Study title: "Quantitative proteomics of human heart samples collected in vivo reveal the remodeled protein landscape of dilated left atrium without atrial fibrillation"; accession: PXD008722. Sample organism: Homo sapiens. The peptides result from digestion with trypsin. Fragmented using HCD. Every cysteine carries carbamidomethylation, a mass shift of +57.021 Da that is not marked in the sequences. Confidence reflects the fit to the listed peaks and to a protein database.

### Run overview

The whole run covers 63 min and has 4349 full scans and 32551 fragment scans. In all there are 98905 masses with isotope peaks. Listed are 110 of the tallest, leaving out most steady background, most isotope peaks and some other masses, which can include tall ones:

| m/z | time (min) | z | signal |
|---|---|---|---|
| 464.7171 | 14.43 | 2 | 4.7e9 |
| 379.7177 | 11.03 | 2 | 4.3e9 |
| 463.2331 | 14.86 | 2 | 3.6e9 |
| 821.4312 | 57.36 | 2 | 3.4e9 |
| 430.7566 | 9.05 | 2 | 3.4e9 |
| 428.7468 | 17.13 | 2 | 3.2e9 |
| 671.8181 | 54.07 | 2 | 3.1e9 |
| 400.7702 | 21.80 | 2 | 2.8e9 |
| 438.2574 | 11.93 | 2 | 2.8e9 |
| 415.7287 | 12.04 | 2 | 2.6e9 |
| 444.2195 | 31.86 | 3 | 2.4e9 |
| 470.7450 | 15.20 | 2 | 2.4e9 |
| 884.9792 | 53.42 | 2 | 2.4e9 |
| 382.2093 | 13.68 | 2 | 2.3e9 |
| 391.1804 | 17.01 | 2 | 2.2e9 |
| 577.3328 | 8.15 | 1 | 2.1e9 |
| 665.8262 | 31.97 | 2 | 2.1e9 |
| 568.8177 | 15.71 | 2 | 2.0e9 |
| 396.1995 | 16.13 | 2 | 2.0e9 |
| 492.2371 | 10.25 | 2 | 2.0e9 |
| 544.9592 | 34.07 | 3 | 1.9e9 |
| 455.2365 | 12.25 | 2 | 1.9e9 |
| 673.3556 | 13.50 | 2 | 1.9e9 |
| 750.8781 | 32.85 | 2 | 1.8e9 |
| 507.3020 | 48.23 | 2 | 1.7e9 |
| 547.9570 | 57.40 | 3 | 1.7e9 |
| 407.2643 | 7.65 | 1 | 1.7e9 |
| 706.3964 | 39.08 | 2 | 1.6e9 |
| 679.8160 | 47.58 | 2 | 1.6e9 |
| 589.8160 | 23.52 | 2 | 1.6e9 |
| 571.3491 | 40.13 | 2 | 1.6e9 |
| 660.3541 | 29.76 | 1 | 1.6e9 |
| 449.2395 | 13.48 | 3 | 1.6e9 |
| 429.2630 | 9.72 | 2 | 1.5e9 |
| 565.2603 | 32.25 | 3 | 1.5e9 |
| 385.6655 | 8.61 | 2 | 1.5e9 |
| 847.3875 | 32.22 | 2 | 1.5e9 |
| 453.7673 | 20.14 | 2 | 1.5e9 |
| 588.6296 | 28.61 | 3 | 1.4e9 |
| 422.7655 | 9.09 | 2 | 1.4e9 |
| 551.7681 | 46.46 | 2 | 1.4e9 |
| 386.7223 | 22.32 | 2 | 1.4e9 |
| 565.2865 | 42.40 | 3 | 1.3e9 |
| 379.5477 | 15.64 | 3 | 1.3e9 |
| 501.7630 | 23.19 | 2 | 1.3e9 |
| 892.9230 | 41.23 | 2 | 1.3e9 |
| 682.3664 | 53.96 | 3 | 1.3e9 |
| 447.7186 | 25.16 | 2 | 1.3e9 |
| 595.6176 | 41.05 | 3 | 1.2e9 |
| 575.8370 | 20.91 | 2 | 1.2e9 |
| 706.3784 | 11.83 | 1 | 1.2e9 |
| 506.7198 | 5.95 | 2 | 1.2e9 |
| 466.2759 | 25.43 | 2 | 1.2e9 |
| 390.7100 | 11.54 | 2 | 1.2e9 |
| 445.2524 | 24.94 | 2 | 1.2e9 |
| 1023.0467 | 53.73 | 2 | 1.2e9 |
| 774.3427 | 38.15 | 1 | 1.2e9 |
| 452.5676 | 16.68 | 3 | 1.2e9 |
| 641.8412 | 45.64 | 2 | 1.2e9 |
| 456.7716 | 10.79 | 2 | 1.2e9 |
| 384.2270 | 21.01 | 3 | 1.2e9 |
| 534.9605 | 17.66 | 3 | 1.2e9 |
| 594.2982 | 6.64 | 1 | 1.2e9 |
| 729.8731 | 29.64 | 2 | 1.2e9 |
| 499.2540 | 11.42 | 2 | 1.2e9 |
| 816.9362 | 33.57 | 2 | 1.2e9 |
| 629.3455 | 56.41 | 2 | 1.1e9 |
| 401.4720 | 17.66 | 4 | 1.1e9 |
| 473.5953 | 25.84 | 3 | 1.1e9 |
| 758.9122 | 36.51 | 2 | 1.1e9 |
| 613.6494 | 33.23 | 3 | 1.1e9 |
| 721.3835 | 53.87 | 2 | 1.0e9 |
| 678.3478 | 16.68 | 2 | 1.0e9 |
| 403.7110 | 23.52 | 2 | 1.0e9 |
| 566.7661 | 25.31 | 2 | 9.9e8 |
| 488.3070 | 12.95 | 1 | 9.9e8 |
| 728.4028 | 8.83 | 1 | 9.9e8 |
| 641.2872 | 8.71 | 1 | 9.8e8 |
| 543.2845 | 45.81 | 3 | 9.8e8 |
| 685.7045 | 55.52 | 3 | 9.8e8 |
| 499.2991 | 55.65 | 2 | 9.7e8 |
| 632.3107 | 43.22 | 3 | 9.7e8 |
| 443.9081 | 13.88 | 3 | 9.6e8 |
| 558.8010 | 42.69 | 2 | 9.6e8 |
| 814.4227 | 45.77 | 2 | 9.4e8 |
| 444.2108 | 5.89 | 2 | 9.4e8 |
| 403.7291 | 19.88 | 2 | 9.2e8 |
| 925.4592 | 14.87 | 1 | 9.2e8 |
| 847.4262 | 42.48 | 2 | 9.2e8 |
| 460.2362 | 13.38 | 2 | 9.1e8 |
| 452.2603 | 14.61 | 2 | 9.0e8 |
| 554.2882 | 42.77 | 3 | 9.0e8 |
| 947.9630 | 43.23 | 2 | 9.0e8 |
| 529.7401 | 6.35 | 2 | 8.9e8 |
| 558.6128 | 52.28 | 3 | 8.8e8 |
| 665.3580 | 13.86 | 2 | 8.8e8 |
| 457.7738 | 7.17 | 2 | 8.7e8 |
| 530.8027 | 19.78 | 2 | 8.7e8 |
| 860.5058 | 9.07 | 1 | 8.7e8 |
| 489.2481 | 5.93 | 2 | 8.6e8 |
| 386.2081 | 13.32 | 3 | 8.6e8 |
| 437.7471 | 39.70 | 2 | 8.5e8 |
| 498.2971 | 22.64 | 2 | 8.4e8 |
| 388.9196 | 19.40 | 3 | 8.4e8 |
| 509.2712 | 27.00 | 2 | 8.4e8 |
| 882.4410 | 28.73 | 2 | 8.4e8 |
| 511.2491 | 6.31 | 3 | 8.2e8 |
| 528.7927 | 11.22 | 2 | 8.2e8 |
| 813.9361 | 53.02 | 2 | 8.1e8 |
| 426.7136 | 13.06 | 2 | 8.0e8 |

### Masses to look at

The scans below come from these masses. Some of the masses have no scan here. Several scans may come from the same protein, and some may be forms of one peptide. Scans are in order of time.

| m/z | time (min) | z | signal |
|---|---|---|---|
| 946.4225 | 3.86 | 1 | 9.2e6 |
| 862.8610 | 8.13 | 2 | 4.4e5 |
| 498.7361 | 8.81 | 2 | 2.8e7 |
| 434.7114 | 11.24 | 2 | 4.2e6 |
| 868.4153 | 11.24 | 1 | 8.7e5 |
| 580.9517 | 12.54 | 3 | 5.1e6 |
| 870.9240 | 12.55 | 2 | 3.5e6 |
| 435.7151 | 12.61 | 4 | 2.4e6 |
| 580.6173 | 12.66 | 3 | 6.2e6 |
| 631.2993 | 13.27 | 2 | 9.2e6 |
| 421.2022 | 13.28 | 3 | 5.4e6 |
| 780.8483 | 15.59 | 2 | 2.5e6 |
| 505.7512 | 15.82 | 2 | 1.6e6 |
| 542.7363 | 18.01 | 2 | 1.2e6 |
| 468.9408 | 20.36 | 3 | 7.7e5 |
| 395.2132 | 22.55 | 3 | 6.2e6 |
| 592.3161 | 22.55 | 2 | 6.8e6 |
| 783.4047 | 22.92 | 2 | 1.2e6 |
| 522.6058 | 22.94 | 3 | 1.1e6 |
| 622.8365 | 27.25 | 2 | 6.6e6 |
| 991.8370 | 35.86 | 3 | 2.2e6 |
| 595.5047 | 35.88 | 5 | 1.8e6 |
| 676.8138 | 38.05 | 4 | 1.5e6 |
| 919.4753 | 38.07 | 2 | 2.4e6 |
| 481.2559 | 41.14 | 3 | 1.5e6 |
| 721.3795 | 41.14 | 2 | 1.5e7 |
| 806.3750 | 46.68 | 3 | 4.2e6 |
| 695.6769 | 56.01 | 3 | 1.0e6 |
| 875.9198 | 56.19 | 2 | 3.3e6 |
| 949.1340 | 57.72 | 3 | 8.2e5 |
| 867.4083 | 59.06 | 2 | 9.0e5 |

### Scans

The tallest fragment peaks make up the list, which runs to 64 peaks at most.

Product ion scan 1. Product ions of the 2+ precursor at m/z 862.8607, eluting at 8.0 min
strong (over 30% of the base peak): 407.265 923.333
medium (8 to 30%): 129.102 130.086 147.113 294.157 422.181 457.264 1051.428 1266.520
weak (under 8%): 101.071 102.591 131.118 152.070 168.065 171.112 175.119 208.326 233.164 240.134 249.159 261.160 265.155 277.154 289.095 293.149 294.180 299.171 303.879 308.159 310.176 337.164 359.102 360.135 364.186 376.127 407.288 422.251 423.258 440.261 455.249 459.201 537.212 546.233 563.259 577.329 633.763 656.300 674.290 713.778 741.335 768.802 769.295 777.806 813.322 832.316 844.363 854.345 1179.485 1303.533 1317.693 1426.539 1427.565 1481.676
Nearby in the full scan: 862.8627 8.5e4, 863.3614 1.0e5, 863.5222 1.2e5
Shortlist:
  VAQCSQKPCEDSCR | 0.99
Fragment ions: 175.119 -> y1, 422.181 -> y3, 537.212 -> y4, 923.333 -> y7, 1051.428 -> y8, 1179.485 -> y9, 1266.520 -> y10, 633.763 -> y10^2+, 1426.539 -> y11, 713.778 -> y11^2+, 777.806 -> y12^2+, 813.322 -> y13^2+, 171.112 -> b2, 299.171 -> b3, 459.201 -> b4, 546.233 -> b5, 674.290 -> b6, 1303.533 -> b11, 768.802 -> y12-H2O^2+, 769.295 -> y12-NH3^2+, 854.345 -> p-NH3^2+, 360.135 -> int AQC, 376.127 -> int QCS, 101.071 -> imm(Q)

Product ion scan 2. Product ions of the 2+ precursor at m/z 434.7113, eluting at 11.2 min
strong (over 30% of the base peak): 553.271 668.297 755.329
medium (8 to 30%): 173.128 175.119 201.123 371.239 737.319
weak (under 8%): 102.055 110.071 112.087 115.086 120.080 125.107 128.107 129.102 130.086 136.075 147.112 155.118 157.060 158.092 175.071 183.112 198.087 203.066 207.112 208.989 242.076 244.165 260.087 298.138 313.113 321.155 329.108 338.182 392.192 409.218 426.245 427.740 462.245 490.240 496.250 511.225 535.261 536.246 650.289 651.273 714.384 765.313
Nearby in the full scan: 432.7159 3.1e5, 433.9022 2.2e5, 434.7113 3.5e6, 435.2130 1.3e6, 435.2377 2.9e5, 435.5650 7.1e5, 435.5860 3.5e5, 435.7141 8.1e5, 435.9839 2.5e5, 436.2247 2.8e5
Shortlist:
  LSDGSAYR | 0.99
Fragment ions: 175.119 -> y1, 338.182 -> y2, 409.218 -> y3, 496.250 -> y4, 553.271 -> y5, 668.297 -> y6, 755.329 -> y7, 201.123 -> b2, 158.092 -> y1-NH3, 321.155 -> y2-NH3, 392.192 -> y3-NH3, 535.261 -> y5-H2O, 536.246 -> y5-NH3, 650.289 -> y6-H2O, 651.273 -> y6-NH3, 737.319 -> y7-H2O, 183.112 -> b2-H2O, 298.138 -> b3-H2O, 173.128 -> a2, 175.071 -> int SD-CO, 203.066 -> int SD, 242.076 -> int SDG-H2O, 260.087 -> int SDG, 112.087 -> imm(R-NH3), 136.075 -> imm(Y)

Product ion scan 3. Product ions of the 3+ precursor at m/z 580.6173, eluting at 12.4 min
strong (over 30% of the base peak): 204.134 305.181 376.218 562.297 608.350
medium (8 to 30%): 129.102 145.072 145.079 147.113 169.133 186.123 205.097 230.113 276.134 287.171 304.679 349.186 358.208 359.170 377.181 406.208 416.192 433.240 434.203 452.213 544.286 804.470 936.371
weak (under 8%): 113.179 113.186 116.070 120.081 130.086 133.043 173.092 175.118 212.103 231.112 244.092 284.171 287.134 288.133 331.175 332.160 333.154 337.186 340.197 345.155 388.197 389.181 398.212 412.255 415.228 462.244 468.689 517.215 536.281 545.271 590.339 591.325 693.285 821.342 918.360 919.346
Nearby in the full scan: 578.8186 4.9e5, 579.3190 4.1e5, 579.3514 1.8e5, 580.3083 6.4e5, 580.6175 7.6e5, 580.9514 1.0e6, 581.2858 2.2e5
Shortlist:
  KETSSCQDPVPINHK | 0.99
Fragment ions: 147.113 -> y1, 284.171 -> y2, 398.212 -> y3, 608.350 -> y5, 304.679 -> y5^2+, 804.470 -> y7, 693.285 -> b6, 821.342 -> b7, 936.371 -> b8, 468.689 -> b8^2+, 517.215 -> b9^2+, 129.102 -> y1-H2O, 130.086 -> y1-NH3, 591.325 -> y5-NH3, 918.360 -> b8-H2O, 919.346 -> b8-NH3, 133.043 -> imm(C(cam))

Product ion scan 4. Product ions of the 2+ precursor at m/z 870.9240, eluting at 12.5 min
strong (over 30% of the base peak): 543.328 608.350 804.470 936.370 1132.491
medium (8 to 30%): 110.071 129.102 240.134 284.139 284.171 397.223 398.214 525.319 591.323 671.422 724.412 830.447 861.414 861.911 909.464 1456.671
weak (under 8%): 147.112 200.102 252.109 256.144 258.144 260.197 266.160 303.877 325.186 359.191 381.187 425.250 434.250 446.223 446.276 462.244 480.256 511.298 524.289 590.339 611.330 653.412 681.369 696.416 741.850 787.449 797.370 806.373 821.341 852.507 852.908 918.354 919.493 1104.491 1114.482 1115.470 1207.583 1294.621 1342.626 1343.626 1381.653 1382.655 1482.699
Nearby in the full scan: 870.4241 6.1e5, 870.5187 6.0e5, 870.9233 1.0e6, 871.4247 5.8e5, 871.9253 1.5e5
Shortlist:
  KETSSCQDPVPINHK isolated at M+1 | 0.99
Fragment ions: 147.112 -> y1, 284.171 -> y2, 398.214 -> y3, 511.298 -> y4, 608.350 -> y5, 804.470 -> y7, 919.493 -> y8, 1207.583 -> y10, 1294.621 -> y11, 1381.653 -> y12, 1482.699 -> y13, 741.850 -> y13^2+, 806.373 -> y14^2+, 258.144 -> b2, 359.191 -> b3, 446.223 -> b4, 821.341 -> b7, 936.370 -> b8, 1132.491 -> b10, 1342.626 -> b12, 1456.671 -> b13, 797.370 -> b14^2+, 129.102 -> y1-H2O, 266.160 -> y2-H2O, 381.187 -> y3-NH3, 591.323 -> y5-NH3, 787.449 -> y7-NH3, 240.134 -> b2-H2O, 918.354 -> b8-H2O, 1114.482 -> b10-H2O, 1115.470 -> b10-NH3, 1104.491 -> a10, 861.414 -> p-H2O^2+, 861.911 -> p-NH3^2+, 252.109 -> int NH, 325.186 -> int PIN, 462.244 -> int PINH, 110.071 -> imm(H), 1343.626 -> b12 iso1, 1382.655 -> y12 iso1

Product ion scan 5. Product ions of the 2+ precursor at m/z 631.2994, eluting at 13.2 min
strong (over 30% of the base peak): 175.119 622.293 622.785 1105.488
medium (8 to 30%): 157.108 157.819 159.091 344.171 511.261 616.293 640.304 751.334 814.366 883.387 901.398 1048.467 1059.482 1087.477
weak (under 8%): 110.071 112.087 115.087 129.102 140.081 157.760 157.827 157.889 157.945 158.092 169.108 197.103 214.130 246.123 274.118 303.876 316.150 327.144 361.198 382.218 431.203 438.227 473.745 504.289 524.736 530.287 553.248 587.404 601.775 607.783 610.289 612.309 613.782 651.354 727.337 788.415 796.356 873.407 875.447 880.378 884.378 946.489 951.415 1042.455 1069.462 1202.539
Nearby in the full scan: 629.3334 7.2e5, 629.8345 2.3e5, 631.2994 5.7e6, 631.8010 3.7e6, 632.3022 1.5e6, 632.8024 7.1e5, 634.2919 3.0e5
Shortlist:
  RGPAEESSSWR | 0.99
Fragment ions: 175.119 -> y1, 361.198 -> y2, 622.293 -> y5, 751.334 -> y6, 880.378 -> y7, 951.415 -> y8, 1048.467 -> y9, 524.736 -> y9^2+, 1105.488 -> y10, 553.248 -> y10^2+, 214.130 -> b2, 382.218 -> b4, 511.261 -> b5, 640.304 -> b6, 727.337 -> b7, 814.366 -> b8, 901.398 -> b9, 1087.477 -> b10, 157.108 -> y1-H2O, 158.092 -> y1-NH3, 344.171 -> y2-NH3, 431.203 -> y3-NH3, 197.103 -> b2-NH3, 796.356 -> b8-H2O, 883.387 -> b9-H2O, 884.378 -> b9-NH3, 1069.462 -> b10-H2O, 612.309 -> a6, 873.407 -> a9, 1059.482 -> a10, 622.785 -> p-NH3^2+, 246.123 -> int SW-CO, 274.118 -> int SW, 112.087 -> imm(R-NH3), 159.091 -> imm(W)

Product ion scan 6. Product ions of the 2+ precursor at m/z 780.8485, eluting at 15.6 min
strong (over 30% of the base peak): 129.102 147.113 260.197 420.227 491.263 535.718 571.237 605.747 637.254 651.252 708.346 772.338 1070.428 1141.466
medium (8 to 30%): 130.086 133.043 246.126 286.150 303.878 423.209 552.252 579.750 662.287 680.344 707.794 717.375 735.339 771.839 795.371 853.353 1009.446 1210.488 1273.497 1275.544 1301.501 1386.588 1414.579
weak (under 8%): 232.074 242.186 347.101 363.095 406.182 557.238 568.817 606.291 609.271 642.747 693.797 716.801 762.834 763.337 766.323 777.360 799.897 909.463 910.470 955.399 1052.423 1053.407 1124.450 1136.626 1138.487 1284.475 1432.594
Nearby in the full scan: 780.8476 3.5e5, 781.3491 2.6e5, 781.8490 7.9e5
Shortlist:
  [Acetyl]-SRHEGVSCDACLK | 0.99
Fragment ions: 147.113 -> y1, 260.197 -> y2, 420.227 -> y3, 491.263 -> y4, 606.291 -> y5, 766.323 -> y6, 853.353 -> y7, 1009.446 -> y9, 1138.487 -> y10, 1275.544 -> y11, 286.150 -> b2, 423.209 -> b3, 552.252 -> b4, 609.271 -> b5, 708.346 -> b6, 795.371 -> b7, 955.399 -> b8, 1070.428 -> b9, 535.718 -> b9^2+, 1141.466 -> b10, 571.237 -> b10^2+, 1301.501 -> b11, 651.252 -> b11^2+, 1414.579 -> b12, 707.794 -> b12^2+, 129.102 -> y1-H2O, 130.086 -> y1-NH3, 242.186 -> y2-H2O, 406.182 -> b3-NH3, 777.360 -> b7-H2O, 1052.423 -> b9-H2O, 1053.407 -> b9-NH3, 1124.450 -> b10-NH3, 1284.475 -> b11-NH3, 680.344 -> a6, 1273.497 -> a11, 1386.588 -> a12, 771.839 -> p-H2O^2+, 772.338 -> p-NH3^2+, 232.074 -> int AC, 347.101 -> int CDA, 363.095 -> int SCD, 133.043 -> imm(C(cam))

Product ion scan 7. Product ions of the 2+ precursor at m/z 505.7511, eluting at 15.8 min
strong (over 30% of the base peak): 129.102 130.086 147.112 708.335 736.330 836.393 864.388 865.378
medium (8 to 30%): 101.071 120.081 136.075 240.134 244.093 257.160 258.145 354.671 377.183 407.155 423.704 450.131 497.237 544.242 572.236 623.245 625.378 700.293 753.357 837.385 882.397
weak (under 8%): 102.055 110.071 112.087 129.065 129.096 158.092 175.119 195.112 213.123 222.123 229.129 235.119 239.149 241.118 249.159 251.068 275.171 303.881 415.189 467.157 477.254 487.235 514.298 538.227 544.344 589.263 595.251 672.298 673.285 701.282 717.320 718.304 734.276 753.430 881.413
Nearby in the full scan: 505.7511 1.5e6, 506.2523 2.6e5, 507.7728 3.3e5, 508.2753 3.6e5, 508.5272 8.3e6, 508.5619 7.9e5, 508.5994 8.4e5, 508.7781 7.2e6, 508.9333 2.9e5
Shortlist:
  KEM[Oxidation]AM[Oxidation]LQK | 0.80
Fragment ions: 147.112 -> y1, 275.171 -> y2, 753.357 -> y6, 377.183 -> y6^2+, 882.397 -> y7, 258.145 -> b2, 623.245 -> b5, 736.330 -> b6, 864.388 -> b7, 129.102 -> y1-H2O, 130.086 -> y1-NH3, 257.160 -> y2-H2O, 865.378 -> y7-NH3, 240.134 -> b2-H2O, 241.118 -> b2-NH3, 595.251 -> a5, 708.335 -> a6, 836.393 -> a7, 497.237 -> p-NH3^2+, 101.071 -> imm(Q), 102.055 -> imm(E)

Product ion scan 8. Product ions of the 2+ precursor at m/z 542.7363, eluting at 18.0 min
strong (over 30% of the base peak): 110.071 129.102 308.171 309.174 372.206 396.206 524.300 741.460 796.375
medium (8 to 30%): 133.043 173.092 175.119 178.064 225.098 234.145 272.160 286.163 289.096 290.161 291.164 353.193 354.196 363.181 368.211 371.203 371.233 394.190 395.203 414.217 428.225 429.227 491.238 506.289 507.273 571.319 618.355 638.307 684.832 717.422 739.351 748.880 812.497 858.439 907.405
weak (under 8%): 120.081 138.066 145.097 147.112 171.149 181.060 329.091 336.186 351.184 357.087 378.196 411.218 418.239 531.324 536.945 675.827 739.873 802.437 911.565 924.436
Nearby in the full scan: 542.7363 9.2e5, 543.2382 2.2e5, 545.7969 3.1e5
Shortlist:
  CQGTFQGMR | 0.90
Fragment ions: 175.119 -> y1, 363.181 -> y3, 491.238 -> y4, 638.307 -> y5, 739.351 -> y6, 796.375 -> y7, 924.436 -> y8, 289.096 -> b2, 907.405 -> y8-NH3, 329.091 -> b3-NH3, 133.043 -> a1, 120.081 -> imm(F)
Probable co-eluting peptide: TAVAPIERVK [z=2] - 147.112 -> y1, 173.092 -> b2, 272.160 -> b3, 531.324 -> y4, 741.460 -> y6, 812.497 -> y7, 911.565 -> y8

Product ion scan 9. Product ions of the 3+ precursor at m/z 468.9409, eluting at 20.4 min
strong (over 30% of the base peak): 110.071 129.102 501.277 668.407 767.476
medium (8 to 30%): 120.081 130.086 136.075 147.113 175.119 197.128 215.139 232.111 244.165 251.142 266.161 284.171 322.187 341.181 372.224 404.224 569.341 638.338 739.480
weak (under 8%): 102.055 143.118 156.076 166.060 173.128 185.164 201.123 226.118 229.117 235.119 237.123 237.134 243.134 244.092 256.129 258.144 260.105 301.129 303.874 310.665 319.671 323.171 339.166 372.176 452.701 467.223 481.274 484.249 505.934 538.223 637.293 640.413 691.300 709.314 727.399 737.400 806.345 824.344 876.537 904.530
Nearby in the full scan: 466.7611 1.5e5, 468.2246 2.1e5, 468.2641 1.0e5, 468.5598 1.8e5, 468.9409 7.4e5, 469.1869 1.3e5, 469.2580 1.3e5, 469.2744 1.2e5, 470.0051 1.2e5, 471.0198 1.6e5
Shortlist:
  ERVALVVHPGTAR | 0.98
Fragment ions: 175.119 -> y1, 404.224 -> y4, 501.277 -> y5, 251.142 -> y5^2+, 638.338 -> y6, 319.671 -> y6^2+, 737.400 -> y7, 569.341 -> b5, 668.407 -> b6, 767.476 -> b7, 904.530 -> b8, 484.249 -> y5-NH3, 310.665 -> y6-H2O^2+, 102.055 -> a1, 640.413 -> a6, 739.480 -> a7, 876.537 -> a8, 235.119 -> int HP, 237.134 -> int VH, 256.129 -> int PGT, 110.071 -> imm(H)

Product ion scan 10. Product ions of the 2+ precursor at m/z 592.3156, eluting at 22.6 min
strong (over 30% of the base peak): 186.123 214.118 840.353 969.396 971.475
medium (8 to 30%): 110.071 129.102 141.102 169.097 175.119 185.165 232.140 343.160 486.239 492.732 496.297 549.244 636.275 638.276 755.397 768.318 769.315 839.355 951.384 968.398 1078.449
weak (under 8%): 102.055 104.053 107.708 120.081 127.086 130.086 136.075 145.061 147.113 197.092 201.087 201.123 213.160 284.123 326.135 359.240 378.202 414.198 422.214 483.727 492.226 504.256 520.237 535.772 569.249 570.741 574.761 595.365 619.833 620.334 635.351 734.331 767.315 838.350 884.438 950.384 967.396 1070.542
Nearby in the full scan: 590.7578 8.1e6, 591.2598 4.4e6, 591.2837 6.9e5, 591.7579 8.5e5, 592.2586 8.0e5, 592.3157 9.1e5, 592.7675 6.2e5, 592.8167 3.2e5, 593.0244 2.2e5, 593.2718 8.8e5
Shortlist:
  LVSECVHALR | 0.99
Fragment ions: 175.119 -> y1, 359.240 -> y3, 496.297 -> y4, 595.365 -> y5, 755.397 -> y6, 378.202 -> y6^2+, 884.438 -> y7, 971.475 -> y8, 486.239 -> y8^2+, 1070.542 -> y9, 535.772 -> y9^2+, 213.160 -> b2, 185.165 -> a2, 102.055 -> imm(E), 110.071 -> imm(H)
Probable co-eluting peptide: NVEAMSGMEGR [z=2] - 214.118 -> b2, 232.140 -> y2, 343.160 -> b3, 414.198 -> b4, 492.226 -> y4, 549.244 -> y5, 636.275 -> y6, 767.315 -> y7, 838.350 -> y8, 967.396 -> y9

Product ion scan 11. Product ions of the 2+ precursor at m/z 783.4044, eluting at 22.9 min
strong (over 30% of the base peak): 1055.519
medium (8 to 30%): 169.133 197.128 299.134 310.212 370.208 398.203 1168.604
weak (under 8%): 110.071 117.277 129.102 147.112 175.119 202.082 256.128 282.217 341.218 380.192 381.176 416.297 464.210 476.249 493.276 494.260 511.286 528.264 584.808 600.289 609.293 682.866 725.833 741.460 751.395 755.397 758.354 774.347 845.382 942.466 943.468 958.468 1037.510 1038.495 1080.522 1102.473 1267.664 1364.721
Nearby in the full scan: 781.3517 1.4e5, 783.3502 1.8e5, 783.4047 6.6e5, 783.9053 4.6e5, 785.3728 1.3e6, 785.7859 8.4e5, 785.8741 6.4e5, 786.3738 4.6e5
Shortlist:
  SNPVIPISSSNHSAR | 0.99
Fragment ions: 175.119 -> y1, 758.354 -> y7, 845.382 -> y8, 958.468 -> y9, 1055.519 -> y10, 528.264 -> y10^2+, 1168.604 -> y11, 584.808 -> y11^2+, 1267.664 -> y12, 1364.721 -> y13, 682.866 -> y13^2+, 202.082 -> b2, 299.134 -> b3, 398.203 -> b4, 511.286 -> b5, 1037.510 -> y10-H2O, 1038.495 -> y10-NH3, 380.192 -> b4-H2O, 381.176 -> b4-NH3, 493.276 -> b5-H2O, 494.260 -> b5-NH3, 370.208 -> a4, 169.133 -> int PV-CO, 197.128 -> int PV, 310.212 -> int PVI, 110.071 -> imm(H)

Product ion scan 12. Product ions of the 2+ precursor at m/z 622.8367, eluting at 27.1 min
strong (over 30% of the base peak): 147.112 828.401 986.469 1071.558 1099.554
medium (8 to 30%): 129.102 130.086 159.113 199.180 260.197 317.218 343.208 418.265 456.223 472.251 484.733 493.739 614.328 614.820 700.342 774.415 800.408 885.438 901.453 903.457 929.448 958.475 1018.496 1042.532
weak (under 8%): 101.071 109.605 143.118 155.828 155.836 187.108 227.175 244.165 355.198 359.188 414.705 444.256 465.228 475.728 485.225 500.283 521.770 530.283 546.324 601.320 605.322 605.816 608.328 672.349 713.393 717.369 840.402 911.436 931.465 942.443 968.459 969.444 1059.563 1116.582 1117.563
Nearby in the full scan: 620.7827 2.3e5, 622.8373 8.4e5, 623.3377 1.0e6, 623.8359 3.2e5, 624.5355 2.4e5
Shortlist:
  LISSMNVQQPK | 0.98
Fragment ions: 147.112 -> y1, 244.165 -> y2, 500.283 -> y4, 713.393 -> y6, 931.465 -> y8, 1018.496 -> y9, 227.175 -> b2, 129.102 -> y1-H2O, 130.086 -> y1-NH3, 355.198 -> y3-NH3, 199.180 -> a2, 614.328 -> p-NH3^2+, 101.071 -> imm(Q)

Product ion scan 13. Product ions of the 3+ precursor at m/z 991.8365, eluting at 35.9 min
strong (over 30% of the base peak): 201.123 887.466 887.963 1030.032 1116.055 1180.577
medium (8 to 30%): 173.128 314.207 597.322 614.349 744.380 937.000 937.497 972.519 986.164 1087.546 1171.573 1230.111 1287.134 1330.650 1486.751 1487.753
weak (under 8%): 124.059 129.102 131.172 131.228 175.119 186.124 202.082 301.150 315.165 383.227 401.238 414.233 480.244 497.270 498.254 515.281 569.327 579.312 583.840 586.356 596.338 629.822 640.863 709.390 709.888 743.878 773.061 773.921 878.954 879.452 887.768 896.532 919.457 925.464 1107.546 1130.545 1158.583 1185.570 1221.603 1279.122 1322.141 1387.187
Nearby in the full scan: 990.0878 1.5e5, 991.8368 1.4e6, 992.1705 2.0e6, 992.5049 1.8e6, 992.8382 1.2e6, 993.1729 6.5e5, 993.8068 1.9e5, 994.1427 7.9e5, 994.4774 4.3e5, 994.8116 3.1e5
Shortlist:
  SLLSNVEGDN[Deamidated]AVPMQHNNRPTQPLKGR | 0.95
Fragment ions: 175.119 -> y1, 896.532 -> y8, 583.840 -> y10^2+, 640.863 -> y11^2+, 709.390 -> y12^2+, 887.466 -> y15^2+, 937.000 -> y16^2+, 972.519 -> y17^2+, 1030.032 -> y18^2+, 1087.546 -> y19^2+, 1116.055 -> y20^2+, 1180.577 -> y21^2+, 1230.111 -> y22^2+, 1287.134 -> y23^2+, 1330.650 -> y24^2+, 1387.187 -> y25^2+, 201.123 -> b2, 314.207 -> b3, 401.238 -> b4, 515.281 -> b5, 614.349 -> b6, 878.954 -> y15-NH3^2+, 1107.546 -> y20-NH3^2+, 1171.573 -> y21-H2O^2+, 1221.603 -> y22-NH3^2+, 1322.141 -> y24-NH3^2+, 383.227 -> b4-H2O, 497.270 -> b5-H2O, 498.254 -> b5-NH3, 596.338 -> b6-H2O, 597.322 -> b6-NH3, 173.128 -> a2, 586.356 -> a6, 986.164 -> p-NH3^3+, 186.124 -> int KG, 202.082 -> int SN, 301.150 -> int SNV, 315.165 -> int LSN, 414.233 -> int LSNV, 709.888 -> y12^2+ iso1, 879.452 -> y15-NH3^2+ iso1, 887.963 -> y15^2+ iso1, 937.497 -> y16^2+ iso1

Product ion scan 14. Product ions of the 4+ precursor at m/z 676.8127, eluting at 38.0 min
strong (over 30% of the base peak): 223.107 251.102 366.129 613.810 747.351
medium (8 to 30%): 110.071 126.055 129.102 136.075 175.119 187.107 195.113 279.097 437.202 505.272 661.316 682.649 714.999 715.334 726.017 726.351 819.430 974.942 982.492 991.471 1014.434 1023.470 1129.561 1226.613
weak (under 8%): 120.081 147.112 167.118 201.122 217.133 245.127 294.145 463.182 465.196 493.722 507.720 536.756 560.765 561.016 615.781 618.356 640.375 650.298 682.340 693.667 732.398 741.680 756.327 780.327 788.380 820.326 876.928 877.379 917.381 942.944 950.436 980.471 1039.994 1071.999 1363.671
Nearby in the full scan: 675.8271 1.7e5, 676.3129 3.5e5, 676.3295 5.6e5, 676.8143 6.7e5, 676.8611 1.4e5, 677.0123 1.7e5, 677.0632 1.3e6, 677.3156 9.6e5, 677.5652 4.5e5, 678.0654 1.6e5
Shortlist:
  SYDVPPPPM[Oxidation]EPDHPFYSNISKDR | 0.99
Fragment ions: 175.119 -> y1, 505.272 -> y4, 618.356 -> y5, 732.398 -> y6, 819.430 -> y7, 982.492 -> y8, 1129.561 -> y9, 1226.613 -> y10, 613.810 -> y10^2+, 1363.671 -> y11, 682.340 -> y11^2+, 788.380 -> y13^2+, 974.942 -> y16^2+, 650.298 -> y16^3+, 1023.470 -> y17^2+, 682.649 -> y17^3+, 1071.999 -> y18^2+, 714.999 -> y18^3+, 747.351 -> y19^3+, 251.102 -> b2, 366.129 -> b3, 465.196 -> b4, 942.944 -> y16-CH4SO^2+, 991.471 -> y17-CH4SO^2+, 1039.994 -> y18-CH4SO^2+, 223.107 -> a2, 437.202 -> a4, 167.118 -> int PP-CO, 195.113 -> int PP, 201.122 -> int IS, 217.133 -> int PF-CO, 245.127 -> int PF, 279.097 -> int YD, 110.071 -> imm(H), 120.081 -> imm(F), 136.075 -> imm(Y), 715.334 -> y18^3+ iso1

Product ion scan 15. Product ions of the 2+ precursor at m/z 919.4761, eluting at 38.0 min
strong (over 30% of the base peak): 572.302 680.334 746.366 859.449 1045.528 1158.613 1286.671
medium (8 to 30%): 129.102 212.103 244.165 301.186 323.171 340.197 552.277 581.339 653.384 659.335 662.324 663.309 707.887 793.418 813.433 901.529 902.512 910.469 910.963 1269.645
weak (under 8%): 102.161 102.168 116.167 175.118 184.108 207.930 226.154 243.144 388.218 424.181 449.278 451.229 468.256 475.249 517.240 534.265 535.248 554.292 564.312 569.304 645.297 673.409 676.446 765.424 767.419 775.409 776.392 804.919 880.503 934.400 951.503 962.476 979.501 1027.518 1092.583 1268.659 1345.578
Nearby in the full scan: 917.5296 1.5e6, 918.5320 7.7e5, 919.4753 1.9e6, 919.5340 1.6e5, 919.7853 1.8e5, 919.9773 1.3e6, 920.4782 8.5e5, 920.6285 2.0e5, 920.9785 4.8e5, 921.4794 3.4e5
Shortlist:
  [Gln->pyro-Glu]-QTPNKQIWLSSPSSGPK | 0.99
Fragment ions: 244.165 -> y2, 301.186 -> y3, 388.218 -> y4, 475.249 -> y5, 572.302 -> y6, 659.335 -> y7, 746.366 -> y8, 859.449 -> y9, 1045.528 -> y10, 1158.613 -> y11, 1286.671 -> y12, 707.887 -> y13^2+, 813.433 -> y15^2+, 424.181 -> b4, 552.277 -> b5, 680.334 -> b6, 793.418 -> b7, 979.501 -> b8, 1092.583 -> b9, 129.102 -> y1-H2O, 226.154 -> y2-H2O, 554.292 -> y6-H2O, 1027.518 -> y10-H2O, 1268.659 -> y12-H2O, 1269.645 -> y12-NH3, 804.919 -> y15-NH3^2+, 534.265 -> b5-H2O, 535.248 -> b5-NH3, 662.324 -> b6-H2O, 663.309 -> b6-NH3, 775.409 -> b7-H2O, 776.392 -> b7-NH3, 962.476 -> b8-NH3, 765.424 -> a7, 951.503 -> a8, 910.469 -> p-H2O^2+, 910.963 -> p-NH3^2+, 184.108 -> int PN-CO, 212.103 -> int PN, 243.144 -> int NK, 340.197 -> int PNK, 468.256 -> int PNKQ, 581.339 -> int PNKQI, 767.419 -> int PNKQIW

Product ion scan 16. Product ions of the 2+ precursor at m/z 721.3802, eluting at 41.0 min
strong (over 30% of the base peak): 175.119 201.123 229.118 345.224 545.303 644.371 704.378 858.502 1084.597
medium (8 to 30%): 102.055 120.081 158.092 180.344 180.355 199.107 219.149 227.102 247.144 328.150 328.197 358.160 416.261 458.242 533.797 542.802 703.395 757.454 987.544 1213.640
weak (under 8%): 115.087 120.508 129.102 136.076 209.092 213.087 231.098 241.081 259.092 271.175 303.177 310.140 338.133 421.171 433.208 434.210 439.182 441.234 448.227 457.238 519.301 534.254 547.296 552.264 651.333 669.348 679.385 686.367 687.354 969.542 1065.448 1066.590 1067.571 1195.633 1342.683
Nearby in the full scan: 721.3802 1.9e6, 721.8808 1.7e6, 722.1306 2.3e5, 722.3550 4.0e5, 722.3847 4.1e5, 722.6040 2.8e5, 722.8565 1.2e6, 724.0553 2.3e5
Shortlist:
  VEEPETLVELQR | 0.99
Fragment ions: 175.119 -> y1, 303.177 -> y2, 416.261 -> y3, 545.303 -> y4, 644.371 -> y5, 757.454 -> y6, 858.502 -> y7, 987.544 -> y8, 1084.597 -> y9, 542.802 -> y9^2+, 1213.640 -> y10, 1342.683 -> y11, 229.118 -> b2, 358.160 -> b3, 158.092 -> y1-NH3, 969.542 -> y8-H2O, 1066.590 -> y9-H2O, 1067.571 -> y9-NH3, 533.797 -> y9-H2O^2+, 1195.633 -> y10-H2O, 201.123 -> a2, 199.107 -> int EP-CO, 209.092 -> int EP-H2O, 213.087 -> int ET-H2O, 227.102 -> int EP, 231.098 -> int ET, 241.081 -> int EE-H2O, 259.092 -> int EE, 310.140 -> int PET-H2O, 328.150 -> int PET, 441.234 -> int PETL, 669.348 -> int PETLVE, 102.055 -> imm(E)

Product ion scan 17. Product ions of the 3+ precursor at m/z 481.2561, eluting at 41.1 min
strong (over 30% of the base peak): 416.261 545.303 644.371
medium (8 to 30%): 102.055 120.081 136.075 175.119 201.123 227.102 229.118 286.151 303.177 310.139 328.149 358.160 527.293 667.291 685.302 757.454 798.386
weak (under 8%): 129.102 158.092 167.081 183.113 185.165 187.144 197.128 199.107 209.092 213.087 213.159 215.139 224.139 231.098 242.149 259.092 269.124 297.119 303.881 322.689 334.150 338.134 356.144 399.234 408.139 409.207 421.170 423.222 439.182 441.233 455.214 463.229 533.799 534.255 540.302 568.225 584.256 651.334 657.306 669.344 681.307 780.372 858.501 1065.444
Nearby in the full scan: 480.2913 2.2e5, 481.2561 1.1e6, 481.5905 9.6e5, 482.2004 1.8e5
The same neutral mass as scan 16, at another charge and at about the same time. The peaks in common include that scan's b3, y1, y2, y3, y4, y5, y6 and y7.
Shortlist:
  VEEPETLVELQR | 0.99
Fragment ions: 175.119 -> y1, 303.177 -> y2, 416.261 -> y3, 545.303 -> y4, 644.371 -> y5, 322.689 -> y5^2+, 757.454 -> y6, 858.501 -> y7, 229.118 -> b2, 358.160 -> b3, 455.214 -> b4, 584.256 -> b5, 685.302 -> b6, 798.386 -> b7, 158.092 -> y1-NH3, 286.151 -> y2-NH3, 399.234 -> y3-NH3, 527.293 -> y4-H2O, 533.799 -> y9-H2O^2+, 667.291 -> b6-H2O, 780.372 -> b7-H2O, 201.123 -> a2, 657.306 -> a6, 185.165 -> int LV-CO, 187.144 -> int TL-CO, 197.128 -> int TL-H2O, 199.107 -> int EP-CO, 209.092 -> int EP-H2O, 213.087 -> int ET-H2O, 213.159 -> int LV, 215.139 -> int TL, 227.102 -> int EP, 231.098 -> int ET, 242.149 -> int LQ, 259.092 -> int EE, 310.139 -> int PET-H2O, 328.149 -> int PET, 338.134 -> int EEP-H2O, 356.144 -> int EEP, 441.233 -> int PETL, 540.302 -> int PETLV, 669.344 -> int PETLVE, 102.055 -> imm(E)

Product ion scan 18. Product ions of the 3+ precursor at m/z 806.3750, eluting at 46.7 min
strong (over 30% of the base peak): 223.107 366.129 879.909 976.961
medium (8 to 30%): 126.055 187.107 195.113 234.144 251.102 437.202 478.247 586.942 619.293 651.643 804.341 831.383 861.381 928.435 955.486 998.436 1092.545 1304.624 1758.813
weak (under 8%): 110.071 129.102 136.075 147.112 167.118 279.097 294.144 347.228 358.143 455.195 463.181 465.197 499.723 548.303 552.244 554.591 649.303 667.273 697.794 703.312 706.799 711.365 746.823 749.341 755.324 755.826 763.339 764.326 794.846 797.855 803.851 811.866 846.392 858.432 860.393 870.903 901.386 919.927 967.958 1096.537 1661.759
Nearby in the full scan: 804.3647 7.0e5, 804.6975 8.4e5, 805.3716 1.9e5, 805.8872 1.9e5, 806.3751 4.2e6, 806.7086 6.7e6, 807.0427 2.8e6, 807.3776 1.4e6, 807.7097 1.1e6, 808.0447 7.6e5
Against scan 14, the neutral mass is about 287.12 Da lighter. The peaks in common include that scan's b2, b3 and b4. Shifted by that mass, divided by the ion's charge: that scan's y16^2+ to 831.383 (y14^2+ here), y17^2+ to 879.909 (y15^2+ here), y18^2+ to 928.435 (y16^2+ here).
Shortlist:
  SYDVPPPPMEPDHPFYSNISK | 0.99
Fragment ions: 147.112 -> y1, 234.144 -> y2, 347.228 -> y3, 548.303 -> y5, 711.365 -> y6, 858.432 -> y7, 955.486 -> y8, 478.247 -> y8^2+, 1092.545 -> y9, 1304.624 -> y11, 1661.759 -> y14, 831.383 -> y14^2+, 1758.813 -> y15, 879.909 -> y15^2+, 928.435 -> y16^2+, 976.961 -> y17^2+, 251.102 -> b2, 366.129 -> b3, 465.197 -> b4, 129.102 -> y1-H2O, 870.903 -> y15-H2O^2+, 919.927 -> y16-NH3^2+, 967.958 -> y17-H2O^2+, 223.107 -> a2, 437.202 -> a4, 167.118 -> int PP-CO, 195.113 -> int PP, 279.097 -> int YD, 358.143 -> int PME, 455.195 -> int PPME, 552.244 -> int PPPME, 649.303 -> int PPPPME, 667.273 -> int PPMEPD, 110.071 -> imm(H), 136.075 -> imm(Y)

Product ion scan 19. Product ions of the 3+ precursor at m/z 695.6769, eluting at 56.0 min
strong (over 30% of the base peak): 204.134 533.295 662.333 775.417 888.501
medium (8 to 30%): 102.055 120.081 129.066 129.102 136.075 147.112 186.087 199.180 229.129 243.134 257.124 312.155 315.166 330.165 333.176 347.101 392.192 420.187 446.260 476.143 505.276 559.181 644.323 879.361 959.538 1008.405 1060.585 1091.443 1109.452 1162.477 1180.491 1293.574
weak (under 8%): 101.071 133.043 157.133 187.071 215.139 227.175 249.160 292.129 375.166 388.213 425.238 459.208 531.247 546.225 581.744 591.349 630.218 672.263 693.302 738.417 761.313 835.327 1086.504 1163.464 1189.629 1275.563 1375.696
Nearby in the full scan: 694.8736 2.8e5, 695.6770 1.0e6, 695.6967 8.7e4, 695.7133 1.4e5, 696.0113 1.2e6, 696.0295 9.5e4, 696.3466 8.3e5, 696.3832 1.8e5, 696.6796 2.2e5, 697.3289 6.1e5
Shortlist: no confident match

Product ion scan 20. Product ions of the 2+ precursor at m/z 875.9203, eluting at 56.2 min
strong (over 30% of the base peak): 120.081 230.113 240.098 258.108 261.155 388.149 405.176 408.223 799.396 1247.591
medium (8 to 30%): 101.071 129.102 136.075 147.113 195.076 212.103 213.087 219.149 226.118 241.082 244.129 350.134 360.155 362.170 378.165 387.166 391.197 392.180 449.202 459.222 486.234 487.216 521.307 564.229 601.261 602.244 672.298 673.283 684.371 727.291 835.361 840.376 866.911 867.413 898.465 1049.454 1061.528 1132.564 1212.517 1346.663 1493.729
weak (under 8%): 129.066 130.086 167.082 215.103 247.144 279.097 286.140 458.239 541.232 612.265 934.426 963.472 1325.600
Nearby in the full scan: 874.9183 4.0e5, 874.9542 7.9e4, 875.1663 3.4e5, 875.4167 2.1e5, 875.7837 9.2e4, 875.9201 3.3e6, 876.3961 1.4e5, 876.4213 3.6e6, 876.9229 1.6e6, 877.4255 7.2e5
Shortlist:
  QEFVDAYVDYIFNK | 0.99
Fragment ions: 147.113 -> y1, 261.155 -> y2, 408.223 -> y3, 521.307 -> y4, 684.371 -> y5, 799.396 -> y6, 898.465 -> y7, 1061.528 -> y8, 1132.564 -> y9, 1247.591 -> y10, 1346.663 -> y11, 1493.729 -> y12, 258.108 -> b2, 405.176 -> b3, 129.102 -> y1-H2O, 130.086 -> y1-NH3, 244.129 -> y2-NH3, 391.197 -> y3-NH3, 240.098 -> b2-H2O, 241.082 -> b2-NH3, 387.166 -> b3-H2O, 388.149 -> b3-NH3, 486.234 -> b4-H2O, 487.216 -> b4-NH3, 601.261 -> b5-H2O, 602.244 -> b5-NH3, 672.298 -> b6-H2O, 673.283 -> b6-NH3, 835.361 -> b7-H2O, 934.426 -> b8-H2O, 1049.454 -> b9-H2O, 1212.517 -> b10-H2O, 1325.600 -> b11-H2O, 101.071 -> a1, 230.113 -> a2, 866.911 -> p-H2O^2+, 867.413 -> p-NH3^2+, 215.103 -> int VD, 219.149 -> int FV-CO, 247.144 -> int FV, 279.097 -> int DY, 286.140 -> int VDA, 350.134 -> int DAY, 362.170 -> int FVD, 378.165 -> int YVD, 392.180 -> int DYI, 449.202 -> int VDAY, 541.232 -> int YVDY, 120.081 -> imm(F), 136.075 -> imm(Y)

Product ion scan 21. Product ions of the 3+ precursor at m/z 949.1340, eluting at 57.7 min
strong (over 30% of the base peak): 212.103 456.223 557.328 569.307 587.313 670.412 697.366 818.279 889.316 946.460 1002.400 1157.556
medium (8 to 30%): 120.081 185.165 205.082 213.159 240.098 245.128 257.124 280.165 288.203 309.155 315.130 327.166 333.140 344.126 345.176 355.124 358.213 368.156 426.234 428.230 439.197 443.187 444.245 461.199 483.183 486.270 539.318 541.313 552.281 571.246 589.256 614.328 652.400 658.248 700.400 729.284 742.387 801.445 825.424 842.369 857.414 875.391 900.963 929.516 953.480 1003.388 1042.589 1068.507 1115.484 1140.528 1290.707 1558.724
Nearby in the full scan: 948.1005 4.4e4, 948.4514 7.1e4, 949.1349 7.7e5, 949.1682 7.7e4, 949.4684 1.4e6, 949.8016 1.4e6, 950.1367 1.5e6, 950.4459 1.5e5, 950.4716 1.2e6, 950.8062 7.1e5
Shortlist:
  GTSVVLICPQDGM[Oxidation]EAIPNPFIQQQDA isolated at M+1 | 0.85
Fragment ions: 205.082 -> y2, 333.140 -> y3, 461.199 -> y4, 589.256 -> y5, 946.460 -> y8, 1157.556 -> y10, 345.176 -> b4, 444.245 -> b5, 557.328 -> b6, 670.412 -> b7, 315.130 -> y3-H2O, 443.187 -> y4-H2O, 571.246 -> y5-H2O, 1140.528 -> y10-NH3, 327.166 -> b4-H2O, 426.234 -> b5-H2O, 539.318 -> b6-H2O, 652.400 -> b7-H2O, 309.155 -> int PNP, 358.213 -> int PFI, 456.223 -> int PNPF, 486.270 -> int PFIQ, 569.307 -> int PNPFI, 614.328 -> int PFIQQ, 697.366 -> int PNPFIQ, 742.387 -> int PFIQQQ, 120.081 -> imm(F)

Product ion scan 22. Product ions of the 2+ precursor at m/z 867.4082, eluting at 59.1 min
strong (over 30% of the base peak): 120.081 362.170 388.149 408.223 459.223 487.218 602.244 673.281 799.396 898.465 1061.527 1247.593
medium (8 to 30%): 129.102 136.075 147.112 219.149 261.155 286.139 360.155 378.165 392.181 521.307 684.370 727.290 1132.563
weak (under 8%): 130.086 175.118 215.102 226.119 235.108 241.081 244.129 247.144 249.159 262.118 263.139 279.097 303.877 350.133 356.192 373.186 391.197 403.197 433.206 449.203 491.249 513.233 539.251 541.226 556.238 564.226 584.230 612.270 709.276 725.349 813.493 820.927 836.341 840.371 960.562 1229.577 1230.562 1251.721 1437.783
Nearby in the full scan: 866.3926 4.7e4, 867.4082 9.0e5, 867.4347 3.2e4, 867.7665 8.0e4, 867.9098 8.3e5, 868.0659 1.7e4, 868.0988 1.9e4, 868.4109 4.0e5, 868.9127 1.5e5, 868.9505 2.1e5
Compared with scan 20, the neutral mass is about 17.02 Da lighter. Shared peaks include scan 20's y3, y4, y5, y6, y7, y8, y9 and y10. Shifted by that mass: scan 20's b2 to 241.081, b3 to 388.149.
Shortlist:
  [Gln->pyro-Glu]-QEFVDAYVDYIFNK | 0.99
Fragment ions: 147.112 -> y1, 261.155 -> y2, 408.223 -> y3, 521.307 -> y4, 684.370 -> y5, 799.396 -> y6, 898.465 -> y7, 1061.527 -> y8, 1132.563 -> y9, 1247.593 -> y10, 241.081 -> b2, 388.149 -> b3, 487.218 -> b4, 602.244 -> b5, 673.281 -> b6, 836.341 -> b7, 129.102 -> y1-H2O, 130.086 -> y1-NH3, 244.129 -> y2-NH3, 391.197 -> y3-NH3, 1229.577 -> y10-H2O, 1230.562 -> y10-NH3, 584.230 -> b5-H2O, 360.155 -> a3, 459.223 -> a4, 215.102 -> int VD, 219.149 -> int FV-CO, 235.108 -> int AY, 247.144 -> int FV, 262.118 -> int FN, 263.139 -> int YV, 279.097 -> int DY, 286.139 -> int VDA, 350.133 -> int DAY, 362.170 -> int FVD, 378.165 -> int YVD, 392.181 -> int DYI, 433.206 -> int FVDA, 449.203 -> int VDAY, 491.249 -> int VDYI, 539.251 -> int DYIF, 541.226 -> int YVDY, 120.081 -> imm(F), 136.075 -> imm(Y)

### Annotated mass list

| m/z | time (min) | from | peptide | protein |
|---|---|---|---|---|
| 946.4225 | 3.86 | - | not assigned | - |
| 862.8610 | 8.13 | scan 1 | VAQCSQKPCEDSCR | VWF |
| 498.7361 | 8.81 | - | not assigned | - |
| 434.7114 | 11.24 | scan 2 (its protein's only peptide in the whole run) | LSDGSAYR | COMMD5 (rests on one peptide) |
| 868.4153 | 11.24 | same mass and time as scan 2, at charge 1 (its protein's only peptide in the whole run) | LSDGSAYR | COMMD5 (rests on one peptide) |
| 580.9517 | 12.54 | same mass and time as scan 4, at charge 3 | KETSSCQDPVPINHK isolated at M+1 | SPHKAP |
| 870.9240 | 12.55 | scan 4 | KETSSCQDPVPINHK isolated at M+1 | SPHKAP |
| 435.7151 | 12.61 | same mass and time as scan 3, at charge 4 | KETSSCQDPVPINHK | SPHKAP |
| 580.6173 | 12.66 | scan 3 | KETSSCQDPVPINHK | SPHKAP |
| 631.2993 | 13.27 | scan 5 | RGPAEESSSWR | EIF3A |
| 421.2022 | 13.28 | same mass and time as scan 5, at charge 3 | RGPAEESSSWR | EIF3A |
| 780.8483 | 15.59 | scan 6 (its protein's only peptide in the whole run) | [Acetyl]-SRHEGVSCDACLK | KCMF1 (rests on one peptide) |
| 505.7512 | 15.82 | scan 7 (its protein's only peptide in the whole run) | KEM[Oxidation]AM[Oxidation]LQK (uncertain) | SYCP3, if the peptide is right (rests on one peptide) |
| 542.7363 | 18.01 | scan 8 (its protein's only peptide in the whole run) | CQGTFQGMR | IGSF1 (rests on one peptide) |
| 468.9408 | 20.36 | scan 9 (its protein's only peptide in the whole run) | ERVALVVHPGTAR | STX4 (rests on one peptide) |
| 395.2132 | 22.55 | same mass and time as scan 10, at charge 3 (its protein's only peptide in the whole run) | LVSECVHALR | DDO (rests on one peptide) |
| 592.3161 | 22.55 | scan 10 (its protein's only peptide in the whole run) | LVSECVHALR | DDO (rests on one peptide) |
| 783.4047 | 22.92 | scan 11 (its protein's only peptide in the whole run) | SNPVIPISSSNHSAR | CNOT4 (rests on one peptide) |
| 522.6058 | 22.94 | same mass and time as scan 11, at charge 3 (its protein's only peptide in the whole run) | SNPVIPISSSNHSAR | CNOT4 (rests on one peptide) |
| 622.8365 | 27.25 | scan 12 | LISSMNVQQPK | SPHKAP |
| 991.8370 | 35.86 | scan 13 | SLLSNVEGDN[Deamidated]AVPMQHNNRPTQPLKGR | CA1 |
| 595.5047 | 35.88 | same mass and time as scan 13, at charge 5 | SLLSNVEGDN[Deamidated]AVPMQHNNRPTQPLKGR | CA1 |
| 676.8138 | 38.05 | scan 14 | SYDVPPPPM[Oxidation]EPDHPFYSNISKDR | PGAM1 (or a close relative) |
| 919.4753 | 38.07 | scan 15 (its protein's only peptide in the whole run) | [Gln->pyro-Glu]-QTPNKQIWLSSPSSGPK | FXN (rests on one peptide) |
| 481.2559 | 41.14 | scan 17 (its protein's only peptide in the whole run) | VEEPETLVELQR | ATPAF2 (rests on one peptide) |
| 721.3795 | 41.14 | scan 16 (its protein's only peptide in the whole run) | VEEPETLVELQR | ATPAF2 (rests on one peptide) |
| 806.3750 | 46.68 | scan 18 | SYDVPPPPMEPDHPFYSNISK | PGAM1 (or a close relative) |
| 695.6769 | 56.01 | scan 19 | not assigned | - |
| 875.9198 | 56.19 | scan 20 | QEFVDAYVDYIFNK | HERC4 |
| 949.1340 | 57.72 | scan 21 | GTSVVLICPQDGM[Oxidation]EAIPNPFIQQQDA isolated at M+1 | LSM7 |
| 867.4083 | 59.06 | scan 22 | [Gln->pyro-Glu]-QEFVDAYVDYIFNK | HERC4 |

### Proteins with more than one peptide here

- Scans 3, 4 and 12: 2 peptides of A-kinase anchor protein SPHKAP (SPHKAP, Q2M3C7). These scans cover residues 114-124 and 1403-1417 of its 1700 residues.
- Scans 14 and 18: 2 peptides of Phosphoglycerate mutase 1 (PGAM1, P18669). These scans cover residues 118-140 of its 254 residues. Each could also come from a close relative.